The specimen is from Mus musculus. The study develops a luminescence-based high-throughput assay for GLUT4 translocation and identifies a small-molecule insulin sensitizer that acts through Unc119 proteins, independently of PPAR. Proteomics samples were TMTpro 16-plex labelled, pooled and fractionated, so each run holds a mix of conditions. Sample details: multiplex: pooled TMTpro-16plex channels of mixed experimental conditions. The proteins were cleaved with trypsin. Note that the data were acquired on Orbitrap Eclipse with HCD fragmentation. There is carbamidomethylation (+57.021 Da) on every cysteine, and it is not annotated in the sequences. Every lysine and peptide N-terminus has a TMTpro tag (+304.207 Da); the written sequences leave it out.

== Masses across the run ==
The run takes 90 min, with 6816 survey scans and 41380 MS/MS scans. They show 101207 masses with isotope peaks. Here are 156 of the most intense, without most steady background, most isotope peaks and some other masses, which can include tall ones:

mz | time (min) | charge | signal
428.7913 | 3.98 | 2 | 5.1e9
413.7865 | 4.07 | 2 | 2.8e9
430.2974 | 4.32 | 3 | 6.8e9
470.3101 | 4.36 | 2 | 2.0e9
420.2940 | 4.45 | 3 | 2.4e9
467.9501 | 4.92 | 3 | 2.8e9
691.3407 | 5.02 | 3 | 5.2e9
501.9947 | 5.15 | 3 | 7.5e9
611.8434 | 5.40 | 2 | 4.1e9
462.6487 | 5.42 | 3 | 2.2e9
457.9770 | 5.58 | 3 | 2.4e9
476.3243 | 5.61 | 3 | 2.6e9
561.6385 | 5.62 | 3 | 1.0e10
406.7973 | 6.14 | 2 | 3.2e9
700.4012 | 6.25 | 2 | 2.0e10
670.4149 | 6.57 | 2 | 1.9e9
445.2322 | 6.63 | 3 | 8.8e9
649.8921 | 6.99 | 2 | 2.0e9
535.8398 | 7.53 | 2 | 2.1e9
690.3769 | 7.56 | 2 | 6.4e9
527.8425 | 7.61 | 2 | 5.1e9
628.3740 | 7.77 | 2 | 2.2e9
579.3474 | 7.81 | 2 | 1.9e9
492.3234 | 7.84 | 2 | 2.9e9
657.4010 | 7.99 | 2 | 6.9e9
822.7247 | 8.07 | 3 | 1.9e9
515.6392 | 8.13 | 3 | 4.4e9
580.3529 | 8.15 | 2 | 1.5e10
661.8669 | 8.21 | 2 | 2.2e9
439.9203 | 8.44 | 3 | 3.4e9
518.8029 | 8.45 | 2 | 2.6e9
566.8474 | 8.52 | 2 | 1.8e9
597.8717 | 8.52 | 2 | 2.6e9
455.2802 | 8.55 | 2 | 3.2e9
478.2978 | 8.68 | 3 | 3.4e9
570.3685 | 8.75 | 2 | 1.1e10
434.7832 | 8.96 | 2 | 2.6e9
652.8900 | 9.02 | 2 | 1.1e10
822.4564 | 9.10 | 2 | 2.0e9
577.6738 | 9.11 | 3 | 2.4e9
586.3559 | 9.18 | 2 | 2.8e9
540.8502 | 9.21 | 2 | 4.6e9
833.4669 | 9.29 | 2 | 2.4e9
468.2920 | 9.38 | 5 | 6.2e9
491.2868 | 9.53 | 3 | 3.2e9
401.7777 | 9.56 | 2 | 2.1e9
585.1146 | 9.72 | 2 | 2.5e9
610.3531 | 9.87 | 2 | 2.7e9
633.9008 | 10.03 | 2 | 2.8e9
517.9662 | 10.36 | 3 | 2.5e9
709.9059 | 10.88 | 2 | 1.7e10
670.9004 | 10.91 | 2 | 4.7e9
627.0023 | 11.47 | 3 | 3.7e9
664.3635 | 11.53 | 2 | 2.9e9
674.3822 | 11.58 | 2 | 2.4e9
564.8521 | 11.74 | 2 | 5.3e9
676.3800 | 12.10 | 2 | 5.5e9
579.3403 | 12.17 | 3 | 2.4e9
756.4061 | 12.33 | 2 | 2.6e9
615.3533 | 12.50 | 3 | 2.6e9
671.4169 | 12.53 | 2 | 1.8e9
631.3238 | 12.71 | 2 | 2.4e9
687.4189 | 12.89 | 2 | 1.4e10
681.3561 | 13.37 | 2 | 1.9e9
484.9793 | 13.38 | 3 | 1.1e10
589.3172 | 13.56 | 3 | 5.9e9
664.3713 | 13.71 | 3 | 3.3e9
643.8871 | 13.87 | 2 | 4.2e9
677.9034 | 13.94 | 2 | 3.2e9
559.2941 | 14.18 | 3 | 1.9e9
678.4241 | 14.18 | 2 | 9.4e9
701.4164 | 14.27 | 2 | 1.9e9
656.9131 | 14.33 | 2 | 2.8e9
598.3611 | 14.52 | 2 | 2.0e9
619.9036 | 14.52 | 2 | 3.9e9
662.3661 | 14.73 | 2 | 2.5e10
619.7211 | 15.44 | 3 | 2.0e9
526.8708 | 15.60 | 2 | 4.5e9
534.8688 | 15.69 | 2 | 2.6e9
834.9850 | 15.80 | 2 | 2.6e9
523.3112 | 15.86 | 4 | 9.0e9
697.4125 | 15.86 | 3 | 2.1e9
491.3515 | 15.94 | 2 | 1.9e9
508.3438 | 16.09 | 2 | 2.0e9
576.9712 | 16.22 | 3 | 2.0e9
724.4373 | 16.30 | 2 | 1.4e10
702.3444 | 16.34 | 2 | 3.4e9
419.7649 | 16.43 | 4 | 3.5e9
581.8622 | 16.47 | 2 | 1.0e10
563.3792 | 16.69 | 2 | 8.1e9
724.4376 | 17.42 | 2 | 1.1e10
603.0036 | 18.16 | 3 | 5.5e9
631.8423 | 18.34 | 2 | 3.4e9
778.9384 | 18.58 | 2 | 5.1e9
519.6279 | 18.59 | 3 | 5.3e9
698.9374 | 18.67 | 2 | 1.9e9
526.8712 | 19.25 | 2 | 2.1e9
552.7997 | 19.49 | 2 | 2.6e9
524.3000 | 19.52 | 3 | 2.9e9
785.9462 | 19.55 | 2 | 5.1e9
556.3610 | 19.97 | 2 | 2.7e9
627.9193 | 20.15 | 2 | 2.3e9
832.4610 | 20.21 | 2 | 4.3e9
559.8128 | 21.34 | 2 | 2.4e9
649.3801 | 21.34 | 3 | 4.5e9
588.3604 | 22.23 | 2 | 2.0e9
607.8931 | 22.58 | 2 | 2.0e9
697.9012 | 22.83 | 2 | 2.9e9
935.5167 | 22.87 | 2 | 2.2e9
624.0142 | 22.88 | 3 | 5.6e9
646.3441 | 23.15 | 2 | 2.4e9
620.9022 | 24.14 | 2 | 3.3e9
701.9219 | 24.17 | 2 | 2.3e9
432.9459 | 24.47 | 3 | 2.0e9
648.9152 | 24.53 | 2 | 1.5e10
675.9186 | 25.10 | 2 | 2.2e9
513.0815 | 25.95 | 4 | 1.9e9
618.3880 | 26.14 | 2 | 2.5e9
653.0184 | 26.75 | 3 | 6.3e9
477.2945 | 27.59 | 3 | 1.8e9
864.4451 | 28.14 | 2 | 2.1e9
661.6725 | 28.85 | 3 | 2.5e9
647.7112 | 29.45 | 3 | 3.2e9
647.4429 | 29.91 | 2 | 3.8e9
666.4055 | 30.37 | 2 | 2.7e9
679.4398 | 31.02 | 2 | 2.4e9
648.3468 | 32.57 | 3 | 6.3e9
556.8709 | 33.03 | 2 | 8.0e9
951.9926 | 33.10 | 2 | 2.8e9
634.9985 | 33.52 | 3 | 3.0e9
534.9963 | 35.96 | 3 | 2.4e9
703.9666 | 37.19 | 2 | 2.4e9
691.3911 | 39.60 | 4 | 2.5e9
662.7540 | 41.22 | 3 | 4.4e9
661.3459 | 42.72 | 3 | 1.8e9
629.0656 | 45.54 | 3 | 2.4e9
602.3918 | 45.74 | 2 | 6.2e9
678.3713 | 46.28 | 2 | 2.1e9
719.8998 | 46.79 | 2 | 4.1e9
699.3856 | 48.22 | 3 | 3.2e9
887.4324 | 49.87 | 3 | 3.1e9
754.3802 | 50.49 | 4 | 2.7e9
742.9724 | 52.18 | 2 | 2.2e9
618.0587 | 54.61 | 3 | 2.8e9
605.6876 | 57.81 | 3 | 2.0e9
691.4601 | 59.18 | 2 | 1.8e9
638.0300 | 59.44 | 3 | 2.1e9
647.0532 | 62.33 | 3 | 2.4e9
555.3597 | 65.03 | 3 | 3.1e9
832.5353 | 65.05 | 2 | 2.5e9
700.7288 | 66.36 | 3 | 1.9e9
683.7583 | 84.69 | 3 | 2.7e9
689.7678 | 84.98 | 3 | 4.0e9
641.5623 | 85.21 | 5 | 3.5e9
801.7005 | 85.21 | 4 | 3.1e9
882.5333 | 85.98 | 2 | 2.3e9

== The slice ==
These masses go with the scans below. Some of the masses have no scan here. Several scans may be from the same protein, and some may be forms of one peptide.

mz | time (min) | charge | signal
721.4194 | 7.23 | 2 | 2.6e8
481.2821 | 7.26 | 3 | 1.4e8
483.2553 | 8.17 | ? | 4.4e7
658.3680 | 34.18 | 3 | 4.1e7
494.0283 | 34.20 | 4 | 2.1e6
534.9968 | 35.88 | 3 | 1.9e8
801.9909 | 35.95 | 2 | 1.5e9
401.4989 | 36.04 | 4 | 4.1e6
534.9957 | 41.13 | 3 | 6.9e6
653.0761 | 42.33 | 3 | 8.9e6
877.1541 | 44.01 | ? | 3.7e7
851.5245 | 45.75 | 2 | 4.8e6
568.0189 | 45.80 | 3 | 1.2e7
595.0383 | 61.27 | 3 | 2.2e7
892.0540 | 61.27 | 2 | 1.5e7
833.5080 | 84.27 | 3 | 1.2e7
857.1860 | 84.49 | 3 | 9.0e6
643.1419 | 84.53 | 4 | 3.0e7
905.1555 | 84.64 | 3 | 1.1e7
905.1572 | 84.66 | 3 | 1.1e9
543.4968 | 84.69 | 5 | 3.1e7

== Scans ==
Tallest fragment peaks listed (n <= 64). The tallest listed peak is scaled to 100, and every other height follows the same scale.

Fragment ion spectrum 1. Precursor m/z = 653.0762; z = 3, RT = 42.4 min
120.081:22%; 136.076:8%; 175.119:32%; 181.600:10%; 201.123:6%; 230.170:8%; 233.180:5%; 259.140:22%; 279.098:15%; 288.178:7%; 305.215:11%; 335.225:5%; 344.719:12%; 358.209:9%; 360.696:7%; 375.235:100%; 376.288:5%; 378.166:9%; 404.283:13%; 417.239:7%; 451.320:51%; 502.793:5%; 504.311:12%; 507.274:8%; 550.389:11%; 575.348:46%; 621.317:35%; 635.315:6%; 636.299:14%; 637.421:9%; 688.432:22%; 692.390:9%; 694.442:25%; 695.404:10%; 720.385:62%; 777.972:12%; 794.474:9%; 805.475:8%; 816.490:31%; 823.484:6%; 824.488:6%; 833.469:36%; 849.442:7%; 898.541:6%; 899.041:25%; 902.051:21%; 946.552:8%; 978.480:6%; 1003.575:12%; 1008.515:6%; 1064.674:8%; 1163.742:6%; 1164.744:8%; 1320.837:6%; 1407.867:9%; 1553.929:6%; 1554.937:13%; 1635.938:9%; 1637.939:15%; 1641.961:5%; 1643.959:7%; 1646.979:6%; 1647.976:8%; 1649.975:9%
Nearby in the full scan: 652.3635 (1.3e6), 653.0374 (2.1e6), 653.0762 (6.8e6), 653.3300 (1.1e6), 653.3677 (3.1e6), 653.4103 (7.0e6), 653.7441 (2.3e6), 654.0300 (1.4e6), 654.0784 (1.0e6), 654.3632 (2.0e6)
Rank 1: VFSGVVSTGLKVR
Confidence: highly likely, 90%
Source protein: Elongation factor 2 (Eef2, P58252)
Fragment annotation:
120.08 → immonium F
175.12 → y_1
305.22 → whole tag
376.29 → a_1
404.28 → b_1
695.40 → b_4
794.47 → b_5
1064.67 → y_7
1163.74 → y_8
1164.74 → y_8 iso1
1553.93 → y_12
Likely also present: SDNVLLGMEGSVK (3+, m/z 653.04): y_1 451.32, b_2 507.27, y_2 550.39, b_3 621.32, y_3 637.42, y_4 694.44, b_4 720.39, y_5 823.48, b_5 833.47, b_6 946.55, b_7 1003.58

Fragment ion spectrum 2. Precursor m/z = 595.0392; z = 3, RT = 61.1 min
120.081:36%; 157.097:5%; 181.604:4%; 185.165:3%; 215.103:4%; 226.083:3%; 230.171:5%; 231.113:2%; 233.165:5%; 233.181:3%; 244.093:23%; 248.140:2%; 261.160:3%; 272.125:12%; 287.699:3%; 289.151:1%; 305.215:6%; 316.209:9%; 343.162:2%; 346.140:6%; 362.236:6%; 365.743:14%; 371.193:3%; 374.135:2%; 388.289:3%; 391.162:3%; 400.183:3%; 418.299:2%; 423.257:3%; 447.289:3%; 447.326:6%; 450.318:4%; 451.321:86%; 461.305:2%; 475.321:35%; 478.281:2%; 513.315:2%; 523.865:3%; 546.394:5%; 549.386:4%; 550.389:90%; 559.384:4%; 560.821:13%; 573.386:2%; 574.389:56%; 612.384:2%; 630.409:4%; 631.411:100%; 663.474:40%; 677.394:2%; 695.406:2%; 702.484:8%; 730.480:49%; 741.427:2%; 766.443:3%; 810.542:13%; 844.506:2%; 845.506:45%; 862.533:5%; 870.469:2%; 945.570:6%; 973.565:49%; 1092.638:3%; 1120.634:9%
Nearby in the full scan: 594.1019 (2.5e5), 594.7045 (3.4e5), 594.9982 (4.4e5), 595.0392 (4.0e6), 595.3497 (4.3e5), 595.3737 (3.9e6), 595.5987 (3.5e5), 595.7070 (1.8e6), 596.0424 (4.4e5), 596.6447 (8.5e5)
Rank 1: GLVGVDQFLVK
Confidence: almost certain, 99%
Source protein: Elongation factor 2 (Eef2, P58252)
Fragment annotation:
120.08 → immonium F
157.10 → VG internal
215.10 → VD internal
233.17 → FL-CO internal
244.09 → DQ internal
261.16 → FL internal
272.13 → GVD internal
305.22 → whole tag
343.16 → VDQ internal
362.24 → b_1
371.19 → VGVD internal
391.16 → DQF internal
400.18 → GVDQ internal
447.33 → a_2
451.32 → y_1
475.32 → b_2
546.39 → a_3
550.39 → y_2
574.39 → b_3
631.41 → b_4
663.47 → y_3
702.48 → a_5
730.48 → b_5
810.54 → y_4
845.51 → b_6
945.57 → a_7
973.57 → b_7
1092.64 → a_8
1120.63 → b_8

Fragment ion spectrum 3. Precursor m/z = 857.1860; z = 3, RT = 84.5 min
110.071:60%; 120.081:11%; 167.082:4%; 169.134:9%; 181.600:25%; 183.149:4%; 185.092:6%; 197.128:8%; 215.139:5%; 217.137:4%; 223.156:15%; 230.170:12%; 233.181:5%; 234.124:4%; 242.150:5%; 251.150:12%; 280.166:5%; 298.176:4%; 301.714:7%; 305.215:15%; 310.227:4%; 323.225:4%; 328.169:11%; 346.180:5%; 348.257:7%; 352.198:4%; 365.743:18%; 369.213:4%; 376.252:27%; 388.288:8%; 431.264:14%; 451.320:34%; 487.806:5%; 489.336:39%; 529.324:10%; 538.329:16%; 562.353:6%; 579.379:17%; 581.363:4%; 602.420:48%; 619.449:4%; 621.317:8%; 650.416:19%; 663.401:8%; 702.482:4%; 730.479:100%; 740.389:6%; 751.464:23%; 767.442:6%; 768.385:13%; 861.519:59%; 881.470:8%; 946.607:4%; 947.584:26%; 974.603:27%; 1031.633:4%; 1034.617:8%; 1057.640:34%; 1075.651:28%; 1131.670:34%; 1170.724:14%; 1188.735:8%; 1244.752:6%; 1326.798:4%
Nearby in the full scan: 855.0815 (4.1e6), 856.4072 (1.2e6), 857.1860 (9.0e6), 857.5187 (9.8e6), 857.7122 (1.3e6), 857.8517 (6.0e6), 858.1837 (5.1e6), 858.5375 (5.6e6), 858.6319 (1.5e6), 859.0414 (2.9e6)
Rank 1: ALLQMITIHLPSPVTAQK
Confidence: almost certain, 99%
Source protein: Elongation factor 2 (Eef2, P58252)
Fragment annotation:
110.07 → immonium H
167.08 → PS-H2O internal
169.13 → PV-CO internal
185.09 → PS internal
197.13 → PV internal
215.14 → IT internal
223.16 → IH-CO internal
242.15 → LQ internal
251.15 → IH internal
280.17 → LPS-H2O internal
298.18 → LPS internal
305.22 → whole tag
328.17 → MIT-H2O internal
346.18 → MIT internal
348.26 → a_1
352.20 → TIH internal
369.21 → PVTA internal
376.25 → b_1
451.32 → y_1
489.34 → b_2
562.35 → y_2-NH3
579.38 → y_2
602.42 → b_3
650.42 → y_3
663.40 → b_9²⁺
702.48 → a_4
730.48 → b_4
751.46 → y_4
861.52 → b_5
946.61 → a_6
947.58 → y_6
974.60 → b_6
1034.62 → y_7
1057.64 → b_7-H2O
1075.65 → b_7
1131.67 → y_8
1170.72 → b_8-H2O
1188.74 → b_8
1244.75 → y_9

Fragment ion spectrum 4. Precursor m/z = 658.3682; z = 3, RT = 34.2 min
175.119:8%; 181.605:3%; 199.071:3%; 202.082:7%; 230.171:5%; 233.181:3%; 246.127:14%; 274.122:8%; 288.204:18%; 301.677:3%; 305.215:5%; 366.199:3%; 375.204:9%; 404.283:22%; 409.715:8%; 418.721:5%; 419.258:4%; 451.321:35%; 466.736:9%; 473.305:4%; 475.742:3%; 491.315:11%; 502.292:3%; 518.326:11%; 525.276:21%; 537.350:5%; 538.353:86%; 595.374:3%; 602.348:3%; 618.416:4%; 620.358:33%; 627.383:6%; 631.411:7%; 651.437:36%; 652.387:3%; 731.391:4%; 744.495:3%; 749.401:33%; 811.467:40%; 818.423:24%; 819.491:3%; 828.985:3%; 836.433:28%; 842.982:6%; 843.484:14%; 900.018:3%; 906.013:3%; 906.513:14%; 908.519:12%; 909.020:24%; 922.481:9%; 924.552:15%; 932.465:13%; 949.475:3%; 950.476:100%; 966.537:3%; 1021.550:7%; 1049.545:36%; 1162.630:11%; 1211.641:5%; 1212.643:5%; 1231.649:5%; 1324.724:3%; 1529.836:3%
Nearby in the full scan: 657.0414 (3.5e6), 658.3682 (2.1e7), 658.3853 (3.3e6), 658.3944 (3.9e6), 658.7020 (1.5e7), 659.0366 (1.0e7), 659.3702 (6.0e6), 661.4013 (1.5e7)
Rank 1: VSEESNVLCLSK
Confidence: almost certain, 99%
Source protein: Elongation factor 2 (Eef2, P58252)
Fragment annotation:
202.08 → SN internal
246.13 → LC-CO internal
274.12 → LC internal
305.22 → whole tag
404.28 → b_1
451.32 → y_1
473.31 → b_2-H2O
491.32 → b_2
538.35 → y_2
602.35 → b_3-H2O
620.36 → b_3
651.44 → y_3
731.39 → b_4-H2O
749.40 → b_4
811.47 → y_4
818.42 → b_5-H2O
836.43 → b_5
922.48 → a_6
924.55 → y_5
932.47 → b_6-H2O
950.48 → b_6
1021.55 → a_7
1049.55 → b_7
1162.63 → b_8

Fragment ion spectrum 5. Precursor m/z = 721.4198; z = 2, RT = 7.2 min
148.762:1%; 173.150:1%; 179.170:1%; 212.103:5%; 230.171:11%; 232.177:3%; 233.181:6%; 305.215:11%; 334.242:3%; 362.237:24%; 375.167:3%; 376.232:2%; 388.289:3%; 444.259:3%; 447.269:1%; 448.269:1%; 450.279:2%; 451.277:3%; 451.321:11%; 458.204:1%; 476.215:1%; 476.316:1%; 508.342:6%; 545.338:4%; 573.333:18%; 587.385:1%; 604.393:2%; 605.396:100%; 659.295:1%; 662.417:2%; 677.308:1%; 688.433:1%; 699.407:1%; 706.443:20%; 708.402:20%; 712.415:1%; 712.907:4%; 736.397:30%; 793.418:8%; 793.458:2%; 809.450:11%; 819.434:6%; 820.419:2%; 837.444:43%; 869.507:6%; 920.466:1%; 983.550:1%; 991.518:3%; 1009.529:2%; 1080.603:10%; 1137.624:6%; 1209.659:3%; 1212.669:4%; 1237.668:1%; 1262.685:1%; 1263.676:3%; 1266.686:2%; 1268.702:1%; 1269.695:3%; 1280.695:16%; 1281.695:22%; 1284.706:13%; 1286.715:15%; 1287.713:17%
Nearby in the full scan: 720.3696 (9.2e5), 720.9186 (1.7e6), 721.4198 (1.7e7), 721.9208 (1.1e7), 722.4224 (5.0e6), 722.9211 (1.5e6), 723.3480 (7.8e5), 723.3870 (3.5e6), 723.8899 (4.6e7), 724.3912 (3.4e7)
Rank 1: GPNYTPGK
Confidence: almost certain, 99%
Source protein: Elongation factor 2 (Eef2, P58252)
Fragment annotation:
212.10 → PN internal
305.22 → whole tag
334.24 → a_1
362.24 → b_1
375.17 → PNY internal
451.32 → y_1
476.22 → PNYT internal
508.34 → y_2
545.34 → a_3
573.33 → b_3
587.39 → y_3-H2O
605.40 → y_3
688.43 → y_4-H2O
706.44 → y_4
708.40 → a_4
712.42 → prec-H2O²⁺
712.91 → prec-NH3²⁺
736.40 → b_4
809.45 → a_5
819.43 → b_5-H2O
820.42 → b_5-NH3
837.44 → b_5
869.51 → y_5
983.55 → y_6
991.52 → b_7
1080.60 → y_7

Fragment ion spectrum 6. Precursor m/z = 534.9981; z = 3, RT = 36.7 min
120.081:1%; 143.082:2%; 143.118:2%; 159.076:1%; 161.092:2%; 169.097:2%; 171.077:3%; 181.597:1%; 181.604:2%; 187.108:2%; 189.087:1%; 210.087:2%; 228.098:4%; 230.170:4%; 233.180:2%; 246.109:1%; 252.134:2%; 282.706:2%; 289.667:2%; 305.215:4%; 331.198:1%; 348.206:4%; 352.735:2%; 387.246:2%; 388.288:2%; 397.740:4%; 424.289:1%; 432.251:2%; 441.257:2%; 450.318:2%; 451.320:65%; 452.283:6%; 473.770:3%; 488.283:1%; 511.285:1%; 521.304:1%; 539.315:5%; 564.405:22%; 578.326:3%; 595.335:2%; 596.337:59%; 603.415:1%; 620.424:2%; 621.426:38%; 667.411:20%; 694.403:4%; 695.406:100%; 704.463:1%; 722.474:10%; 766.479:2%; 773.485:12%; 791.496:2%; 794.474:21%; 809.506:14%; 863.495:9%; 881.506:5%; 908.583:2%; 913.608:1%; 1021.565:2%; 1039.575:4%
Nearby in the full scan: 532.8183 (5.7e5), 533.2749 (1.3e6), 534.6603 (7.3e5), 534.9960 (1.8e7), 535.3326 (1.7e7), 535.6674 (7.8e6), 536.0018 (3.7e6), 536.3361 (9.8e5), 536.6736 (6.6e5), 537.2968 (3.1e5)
Rank 1: FSGVVSTGLK
Confidence: almost certain, 99%
Source protein: Elongation factor 2 (Eef2, P58252)
Fragment annotation:
120.08 → immonium F
159.08 → TG internal
161.09 → ST-CO internal
169.10 → VS-H2O internal
171.08 → ST-H2O internal
187.11 → VS internal
189.09 → ST internal
228.10 → STG-H2O internal
246.11 → STG internal
282.71 → y_2²⁺
305.22 → whole tag
352.74 → y_4-H2O²⁺
424.29 → a_1
451.32 → y_1
452.28 → b_1
521.30 → b_2-H2O
539.32 → b_2
564.41 → y_2
578.33 → b_3-H2O
596.34 → b_3
603.42 → y_3-H2O
621.43 → y_3
667.41 → a_4
695.41 → b_4
704.46 → y_4-H2O
722.47 → y_4
766.48 → a_5
791.50 → y_5-H2O
794.47 → b_5
809.51 → y_5
863.50 → b_6-H2O
881.51 → b_6
908.58 → y_6
1021.57 → b_8-H2O
1039.58 → b_8

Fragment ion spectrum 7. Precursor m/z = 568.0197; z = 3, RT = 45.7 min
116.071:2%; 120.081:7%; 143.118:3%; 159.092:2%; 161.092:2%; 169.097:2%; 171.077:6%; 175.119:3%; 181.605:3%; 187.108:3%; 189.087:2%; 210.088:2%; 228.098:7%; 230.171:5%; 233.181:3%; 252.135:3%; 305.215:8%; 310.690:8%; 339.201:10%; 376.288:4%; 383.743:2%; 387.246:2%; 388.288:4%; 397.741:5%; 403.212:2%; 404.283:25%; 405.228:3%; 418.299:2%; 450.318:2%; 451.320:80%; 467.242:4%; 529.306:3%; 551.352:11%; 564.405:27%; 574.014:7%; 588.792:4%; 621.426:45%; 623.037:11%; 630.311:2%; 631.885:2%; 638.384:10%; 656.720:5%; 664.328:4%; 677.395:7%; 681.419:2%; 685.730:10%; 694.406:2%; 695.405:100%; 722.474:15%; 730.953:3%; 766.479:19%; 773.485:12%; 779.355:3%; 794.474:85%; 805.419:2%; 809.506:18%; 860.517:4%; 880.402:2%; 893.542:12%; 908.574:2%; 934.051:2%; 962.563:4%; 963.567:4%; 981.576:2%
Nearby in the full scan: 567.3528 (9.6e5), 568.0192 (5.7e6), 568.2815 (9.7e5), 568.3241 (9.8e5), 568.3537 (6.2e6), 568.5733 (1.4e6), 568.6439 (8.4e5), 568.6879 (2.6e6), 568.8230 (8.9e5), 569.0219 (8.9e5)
Relative to scan 6, this peptide measures about 99.06 Da heavier. The peaks in common include that scan's y_1, y_2, y_3, y_4, y_5 and y_6. Shifted by that mass: scan 6's b_1 to 551.35 (b_2 here), b_2 to 638.38 (b_3 here), b_3 to 695.41 (b_4 here), b_4 to 794.47 (b_5 here), b_5 to 893.54 (b_6 here).
Rank 1: VFSGVVSTGLK
Confidence: almost certain, 99%
Source protein: Elongation factor 2 (Eef2, P58252)
Fragment annotation:
120.08 → immonium F
161.09 → ST-CO internal
169.10 → VS-H2O internal
171.08 → ST-H2O internal
187.11 → VS internal
189.09 → ST internal
305.22 → whole tag
376.29 → a_1
404.28 → b_1
451.32 → y_1
551.35 → b_2
564.41 → y_2
621.43 → y_3
638.38 → b_3
677.40 → b_4-H2O
695.41 → b_4
722.47 → y_4
766.48 → a_5
794.47 → b_5
809.51 → y_5
893.54 → b_6
908.57 → y_6
962.56 → b_7-H2O
963.57 → b_7-H2O iso1

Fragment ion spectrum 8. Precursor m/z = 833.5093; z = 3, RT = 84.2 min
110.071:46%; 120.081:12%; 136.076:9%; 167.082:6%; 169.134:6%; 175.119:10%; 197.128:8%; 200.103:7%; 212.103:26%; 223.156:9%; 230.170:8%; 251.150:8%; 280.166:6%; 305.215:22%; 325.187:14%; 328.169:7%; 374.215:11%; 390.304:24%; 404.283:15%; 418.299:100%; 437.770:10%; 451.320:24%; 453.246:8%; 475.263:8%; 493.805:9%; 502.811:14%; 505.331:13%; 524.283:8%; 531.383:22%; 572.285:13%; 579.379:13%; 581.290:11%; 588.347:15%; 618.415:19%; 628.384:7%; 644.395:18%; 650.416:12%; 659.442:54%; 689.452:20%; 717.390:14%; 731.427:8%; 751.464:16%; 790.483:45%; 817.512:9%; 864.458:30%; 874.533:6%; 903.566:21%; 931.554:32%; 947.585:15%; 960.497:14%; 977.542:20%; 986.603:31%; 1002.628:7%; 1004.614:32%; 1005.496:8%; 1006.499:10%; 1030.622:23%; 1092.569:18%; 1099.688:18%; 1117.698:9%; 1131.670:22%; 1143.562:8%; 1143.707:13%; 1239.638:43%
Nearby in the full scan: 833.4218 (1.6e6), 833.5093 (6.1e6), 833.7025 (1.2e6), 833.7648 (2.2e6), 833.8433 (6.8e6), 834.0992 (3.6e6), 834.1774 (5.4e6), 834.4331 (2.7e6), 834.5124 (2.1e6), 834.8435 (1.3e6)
Compared with scan 3, the neutral mass is about 71.03 Da lighter. The peaks in common include scan 3's y_1, y_2, y_3, y_4, y_6 and y_8. Shifted by that mass: that scan's b_2 to 418.30 (b_1 here), b_3 to 531.38 (b_2 here), b_4 to 659.44 (b_3 here), b_5 to 790.48 (b_4 here), b_6 to 903.57 (b_5 here).
Rank 1: LLQMITIHLPSPVTAQK
Confidence: almost certain, 99%
Source protein: Elongation factor 2 (Eef2, P58252)
Fragment annotation:
110.07 → immonium H
169.13 → PV-CO internal
197.13 → PV internal
200.10 → AQ internal
223.16 → IH-CO internal
251.15 → IH internal
305.22 → whole tag
390.30 → a_1
418.30 → b_1
451.32 → y_1
531.38 → b_2
579.38 → y_2
650.42 → y_3
659.44 → b_3
751.46 → y_4
790.48 → b_4
874.53 → b_13²⁺
903.57 → b_5
947.59 → y_6
986.60 → b_6-H2O
1004.61 → b_6
1099.69 → b_7-H2O
1117.70 → b_7
1131.67 → y_8

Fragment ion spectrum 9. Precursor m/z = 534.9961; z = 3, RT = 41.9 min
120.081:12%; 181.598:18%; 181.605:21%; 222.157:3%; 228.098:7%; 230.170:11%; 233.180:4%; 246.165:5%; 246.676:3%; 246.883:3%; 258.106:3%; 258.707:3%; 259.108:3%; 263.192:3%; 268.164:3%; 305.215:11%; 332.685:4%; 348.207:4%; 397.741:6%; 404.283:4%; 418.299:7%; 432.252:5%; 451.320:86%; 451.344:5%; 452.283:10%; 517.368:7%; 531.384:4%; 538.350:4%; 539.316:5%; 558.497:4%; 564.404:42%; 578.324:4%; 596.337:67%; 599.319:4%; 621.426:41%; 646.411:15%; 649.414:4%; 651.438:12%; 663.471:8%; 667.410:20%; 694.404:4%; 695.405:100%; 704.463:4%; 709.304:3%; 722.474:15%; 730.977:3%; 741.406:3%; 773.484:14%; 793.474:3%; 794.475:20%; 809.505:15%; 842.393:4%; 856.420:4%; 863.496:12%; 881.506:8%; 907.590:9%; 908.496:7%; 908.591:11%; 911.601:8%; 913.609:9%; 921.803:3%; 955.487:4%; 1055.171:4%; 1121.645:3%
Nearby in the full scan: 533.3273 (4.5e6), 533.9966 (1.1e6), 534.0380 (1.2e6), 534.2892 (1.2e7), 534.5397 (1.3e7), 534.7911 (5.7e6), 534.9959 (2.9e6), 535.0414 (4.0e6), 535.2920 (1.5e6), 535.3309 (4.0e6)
Same precursor as scan 6, but 5 min later. The peaks in common include scan 6's b_4, b_5, b_6, y_1, y_2, y_3, y_4 and y_5.
Rank 1: FSGVVSTGLK
Confidence: almost certain, 99%
Source protein: Elongation factor 2 (Eef2, P58252)
Fragment annotation:
120.08 → immonium F
305.22 → whole tag
451.32 → y_1
452.28 → b_1
539.32 → b_2
564.40 → y_2
578.32 → b_3-H2O
596.34 → b_3
621.43 → y_3
667.41 → a_4
695.41 → b_4
704.46 → y_4-H2O
722.47 → y_4
794.48 → b_5
809.51 → y_5
863.50 → b_6-H2O
881.51 → b_6

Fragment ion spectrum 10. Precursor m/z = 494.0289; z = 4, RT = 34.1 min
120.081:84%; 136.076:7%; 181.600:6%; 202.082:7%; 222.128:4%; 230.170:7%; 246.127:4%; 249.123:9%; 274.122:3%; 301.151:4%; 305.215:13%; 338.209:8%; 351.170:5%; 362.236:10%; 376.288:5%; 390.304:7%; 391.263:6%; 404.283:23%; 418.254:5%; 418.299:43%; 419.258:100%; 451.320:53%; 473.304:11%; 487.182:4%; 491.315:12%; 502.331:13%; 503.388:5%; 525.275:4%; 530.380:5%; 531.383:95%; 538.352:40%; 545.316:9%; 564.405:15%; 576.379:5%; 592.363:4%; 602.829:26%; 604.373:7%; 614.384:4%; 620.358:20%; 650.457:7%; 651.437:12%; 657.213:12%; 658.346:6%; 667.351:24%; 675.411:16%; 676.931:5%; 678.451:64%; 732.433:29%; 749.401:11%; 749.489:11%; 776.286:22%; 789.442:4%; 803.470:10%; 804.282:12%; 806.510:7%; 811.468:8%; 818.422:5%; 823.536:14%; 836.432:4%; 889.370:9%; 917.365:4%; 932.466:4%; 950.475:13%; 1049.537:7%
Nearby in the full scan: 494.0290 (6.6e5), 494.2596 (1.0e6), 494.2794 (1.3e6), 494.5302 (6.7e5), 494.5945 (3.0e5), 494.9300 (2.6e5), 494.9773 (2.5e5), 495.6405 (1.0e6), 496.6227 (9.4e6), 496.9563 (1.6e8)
Same neutral mass as scan 4, in a different charge state and at about the same time. Recurring here: that scan's b_4, b_5, b_6, b_7, y_1, y_2, y_3 and y_4.
Rank 1: VSEESNVLCLSK
Confidence: almost certain, 99%
Source protein: Elongation factor 2 (Eef2, P58252)
Fragment annotation:
301.15 → SNV internal
305.22 → whole tag
376.29 → a_1
404.28 → b_1
451.32 → y_1
473.30 → b_2-H2O
491.32 → b_2
538.35 → y_2
592.36 → a_3
620.36 → b_3
651.44 → y_3
749.40 → b_4
811.47 → y_4
818.42 → b_5-H2O
836.43 → b_5
932.47 → b_6-H2O
950.48 → b_6
1049.54 → b_7

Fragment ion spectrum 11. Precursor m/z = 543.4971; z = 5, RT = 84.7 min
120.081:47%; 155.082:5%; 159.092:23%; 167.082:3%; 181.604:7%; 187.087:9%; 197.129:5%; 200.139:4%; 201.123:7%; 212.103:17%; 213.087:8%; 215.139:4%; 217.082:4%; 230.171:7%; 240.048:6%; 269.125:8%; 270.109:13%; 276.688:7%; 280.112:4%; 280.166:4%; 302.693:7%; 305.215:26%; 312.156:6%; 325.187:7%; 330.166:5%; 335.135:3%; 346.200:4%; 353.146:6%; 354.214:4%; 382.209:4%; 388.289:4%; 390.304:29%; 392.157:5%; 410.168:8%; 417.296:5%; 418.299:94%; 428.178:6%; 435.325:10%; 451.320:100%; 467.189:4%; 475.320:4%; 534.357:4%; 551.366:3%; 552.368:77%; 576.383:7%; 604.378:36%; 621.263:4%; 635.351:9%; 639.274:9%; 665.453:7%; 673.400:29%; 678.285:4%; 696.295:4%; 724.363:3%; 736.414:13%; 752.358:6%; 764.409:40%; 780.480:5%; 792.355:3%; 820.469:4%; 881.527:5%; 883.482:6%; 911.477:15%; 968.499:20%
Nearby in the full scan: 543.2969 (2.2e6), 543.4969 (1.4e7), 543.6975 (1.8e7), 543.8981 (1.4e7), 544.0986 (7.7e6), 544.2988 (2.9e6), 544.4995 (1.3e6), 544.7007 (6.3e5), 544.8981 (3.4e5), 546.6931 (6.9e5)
Rank 1: IWCFGPDGTGPNILTDITK
Confidence: almost certain, 99%
Source protein: Elongation factor 2 (Eef2, P58252)
Fragment annotation:
120.08 → immonium F
155.08 → GP internal
159.09 → immonium W
197.13 → LT-H2O internal
212.10 → PN internal
213.09 → PD internal
215.14 → LT internal
217.08 → TD internal
269.13 → GPN internal
270.11 → GPD internal
276.69 → y_2²⁺
305.22 → whole tag
312.16 → LTD-H2O internal
325.19 → PNI internal
330.17 → LTD internal
382.21 → GPNI internal
390.30 → a_1
418.30 → b_1
428.18 → PDGTG internal
451.32 → y_1
534.36 → y_2-H2O
552.37 → y_2
576.38 → a_2
604.38 → b_2
665.45 → y_3
736.41 → a_3
764.41 → b_3
780.48 → y_4
881.53 → y_5
883.48 → a_4
911.48 → b_4
968.50 → b_5

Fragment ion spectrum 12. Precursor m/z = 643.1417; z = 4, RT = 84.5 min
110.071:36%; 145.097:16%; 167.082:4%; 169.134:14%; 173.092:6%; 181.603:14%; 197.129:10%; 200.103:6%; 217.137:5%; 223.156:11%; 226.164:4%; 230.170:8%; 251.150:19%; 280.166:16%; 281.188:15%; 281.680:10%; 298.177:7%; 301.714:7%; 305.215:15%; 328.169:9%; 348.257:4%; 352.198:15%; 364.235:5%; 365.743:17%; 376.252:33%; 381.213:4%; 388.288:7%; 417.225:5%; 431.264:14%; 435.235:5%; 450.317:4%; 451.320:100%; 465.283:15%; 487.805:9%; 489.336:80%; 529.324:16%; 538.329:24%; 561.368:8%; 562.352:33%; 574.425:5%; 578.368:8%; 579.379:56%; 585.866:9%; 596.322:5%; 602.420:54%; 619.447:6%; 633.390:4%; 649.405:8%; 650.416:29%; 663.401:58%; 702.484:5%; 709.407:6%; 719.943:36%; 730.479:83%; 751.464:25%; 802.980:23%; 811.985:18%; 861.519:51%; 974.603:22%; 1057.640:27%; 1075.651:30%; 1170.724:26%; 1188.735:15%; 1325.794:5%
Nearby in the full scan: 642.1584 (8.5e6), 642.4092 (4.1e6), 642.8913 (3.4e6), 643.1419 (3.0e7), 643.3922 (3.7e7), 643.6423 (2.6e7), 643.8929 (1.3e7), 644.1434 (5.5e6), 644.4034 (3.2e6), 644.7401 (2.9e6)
Same neutral mass as scan 3, at another charge and at about the same time. The peaks in common include scan 3's b_6, b_7, b_8, b_9²⁺, y_1, y_2, y_3 and y_4.
Rank 1: ALLQMITIHLPSPVTAQK
Confidence: almost certain, 99%
Source protein: Elongation factor 2 (Eef2, P58252)
Fragment annotation:
110.07 → immonium H
145.10 → TA-CO internal
169.13 → PV-CO internal
173.09 → TA internal
197.13 → PV internal
200.10 → AQ internal
223.16 → IH-CO internal
226.16 → y_1²⁺
251.15 → IH internal
280.17 → LPS-H2O internal
281.68 → y_2-NH3²⁺
298.18 → LPS internal
305.22 → whole tag
348.26 → a_1
352.20 → TIH internal
364.24 → IHL internal
376.25 → b_1
381.21 → PSPV internal
435.24 → HLPS internal
451.32 → y_1
465.28 → ITIH internal
489.34 → b_2
561.37 → y_2-H2O
562.35 → y_2-NH3
574.43 → a_3
579.38 → y_2
602.42 → b_3
633.39 → y_3-NH3
650.42 → y_3
663.40 → b_9²⁺
702.48 → a_4
719.94 → b_10²⁺
730.48 → b_4
751.46 → y_4
802.98 → b_12-H2O²⁺
811.99 → b_12²⁺
861.52 → b_5
974.60 → b_6
1057.64 → b_7-H2O
1075.65 → b_7
1170.72 → b_8-H2O
1188.74 → b_8
1325.79 → b_9

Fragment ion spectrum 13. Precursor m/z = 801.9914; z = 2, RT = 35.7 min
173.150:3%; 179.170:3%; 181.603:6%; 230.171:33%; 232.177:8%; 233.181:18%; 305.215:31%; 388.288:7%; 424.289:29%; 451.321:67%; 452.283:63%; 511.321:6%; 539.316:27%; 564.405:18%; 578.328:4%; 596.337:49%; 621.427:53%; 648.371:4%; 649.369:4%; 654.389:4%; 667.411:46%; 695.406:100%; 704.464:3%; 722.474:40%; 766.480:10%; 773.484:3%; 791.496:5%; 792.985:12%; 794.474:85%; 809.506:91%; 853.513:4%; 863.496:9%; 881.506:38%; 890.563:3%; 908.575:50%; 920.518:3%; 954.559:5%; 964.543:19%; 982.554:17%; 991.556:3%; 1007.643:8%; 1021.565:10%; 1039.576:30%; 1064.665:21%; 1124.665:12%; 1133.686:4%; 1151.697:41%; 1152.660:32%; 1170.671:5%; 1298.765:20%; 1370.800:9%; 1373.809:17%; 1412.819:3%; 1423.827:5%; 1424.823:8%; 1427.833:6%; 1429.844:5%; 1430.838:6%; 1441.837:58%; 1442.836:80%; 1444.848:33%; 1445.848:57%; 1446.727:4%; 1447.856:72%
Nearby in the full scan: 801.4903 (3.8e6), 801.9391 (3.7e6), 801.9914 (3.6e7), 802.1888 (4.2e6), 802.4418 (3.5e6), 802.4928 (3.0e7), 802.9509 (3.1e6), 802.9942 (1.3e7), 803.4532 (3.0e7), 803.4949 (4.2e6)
Same neutral mass as scan 9, in a different charge state, but 6 min earlier. The peaks in common include scan 9's b_4, b_5, b_6, y_1, y_2, y_3, y_4 and y_5.
Rank 1: FSGVVSTGLK
Confidence: almost certain, 99%
Source protein: Elongation factor 2 (Eef2, P58252)
Fragment annotation:
305.22 → whole tag
424.29 → a_1
451.32 → y_1
452.28 → b_1
511.32 → a_2
539.32 → b_2
564.41 → y_2
578.33 → b_3-H2O
596.34 → b_3
621.43 → y_3
667.41 → a_4
695.41 → b_4
704.46 → y_4-H2O
722.47 → y_4
766.48 → a_5
791.50 → y_5-H2O
792.99 → prec-H2O²⁺
794.47 → b_5
809.51 → y_5
853.51 → a_6
863.50 → b_6-H2O
881.51 → b_6
890.56 → y_6-H2O
908.58 → y_6
954.56 → a_7
964.54 → b_7-H2O
982.55 → b_7
1007.64 → y_7
1021.57 → b_8-H2O
1039.58 → b_8
1064.67 → y_8
1124.67 → a_9
1133.69 → y_9-H2O
1151.70 → y_9
1152.66 → b_9

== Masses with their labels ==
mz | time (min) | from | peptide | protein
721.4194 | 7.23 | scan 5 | GPNYTPGK | Eef2
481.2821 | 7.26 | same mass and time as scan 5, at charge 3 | GPNYTPGK | Eef2
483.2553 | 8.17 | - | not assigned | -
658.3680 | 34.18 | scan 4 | VSEESNVLCLSK | Eef2
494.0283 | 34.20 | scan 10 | VSEESNVLCLSK | Eef2
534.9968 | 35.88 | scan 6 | FSGVVSTGLK | Eef2
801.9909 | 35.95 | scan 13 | FSGVVSTGLK | Eef2
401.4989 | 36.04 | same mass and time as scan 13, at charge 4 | FSGVVSTGLK | Eef2
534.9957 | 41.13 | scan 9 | FSGVVSTGLK | Eef2
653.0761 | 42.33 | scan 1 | VFSGVVSTGLKVR | Eef2
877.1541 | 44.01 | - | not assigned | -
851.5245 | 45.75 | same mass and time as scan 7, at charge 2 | VFSGVVSTGLK | Eef2
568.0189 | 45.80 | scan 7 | VFSGVVSTGLK | Eef2
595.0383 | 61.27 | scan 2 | GLVGVDQFLVK | Eef2
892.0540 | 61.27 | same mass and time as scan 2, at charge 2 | GLVGVDQFLVK | Eef2
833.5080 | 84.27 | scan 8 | LLQMITIHLPSPVTAQK | Eef2
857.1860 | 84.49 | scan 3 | ALLQMITIHLPSPVTAQK | Eef2
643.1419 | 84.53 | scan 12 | ALLQMITIHLPSPVTAQK | Eef2
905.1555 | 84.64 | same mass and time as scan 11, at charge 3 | IWCFGPDGTGPNILTDITK | Eef2
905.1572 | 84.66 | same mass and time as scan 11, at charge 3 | IWCFGPDGTGPNILTDITK | Eef2
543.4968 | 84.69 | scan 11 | IWCFGPDGTGPNILTDITK | Eef2

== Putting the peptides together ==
- Scans 1, 2, 3, 4, 5, 6, 7, 8, 9, 10, 11, 12 and 13: 9 peptides of Elongation factor 2 (Eef2, P58252). These scans cover residues 349-366, 416-428, 431-438, 471-481, 583-594 and 649-667 of its 858 residues.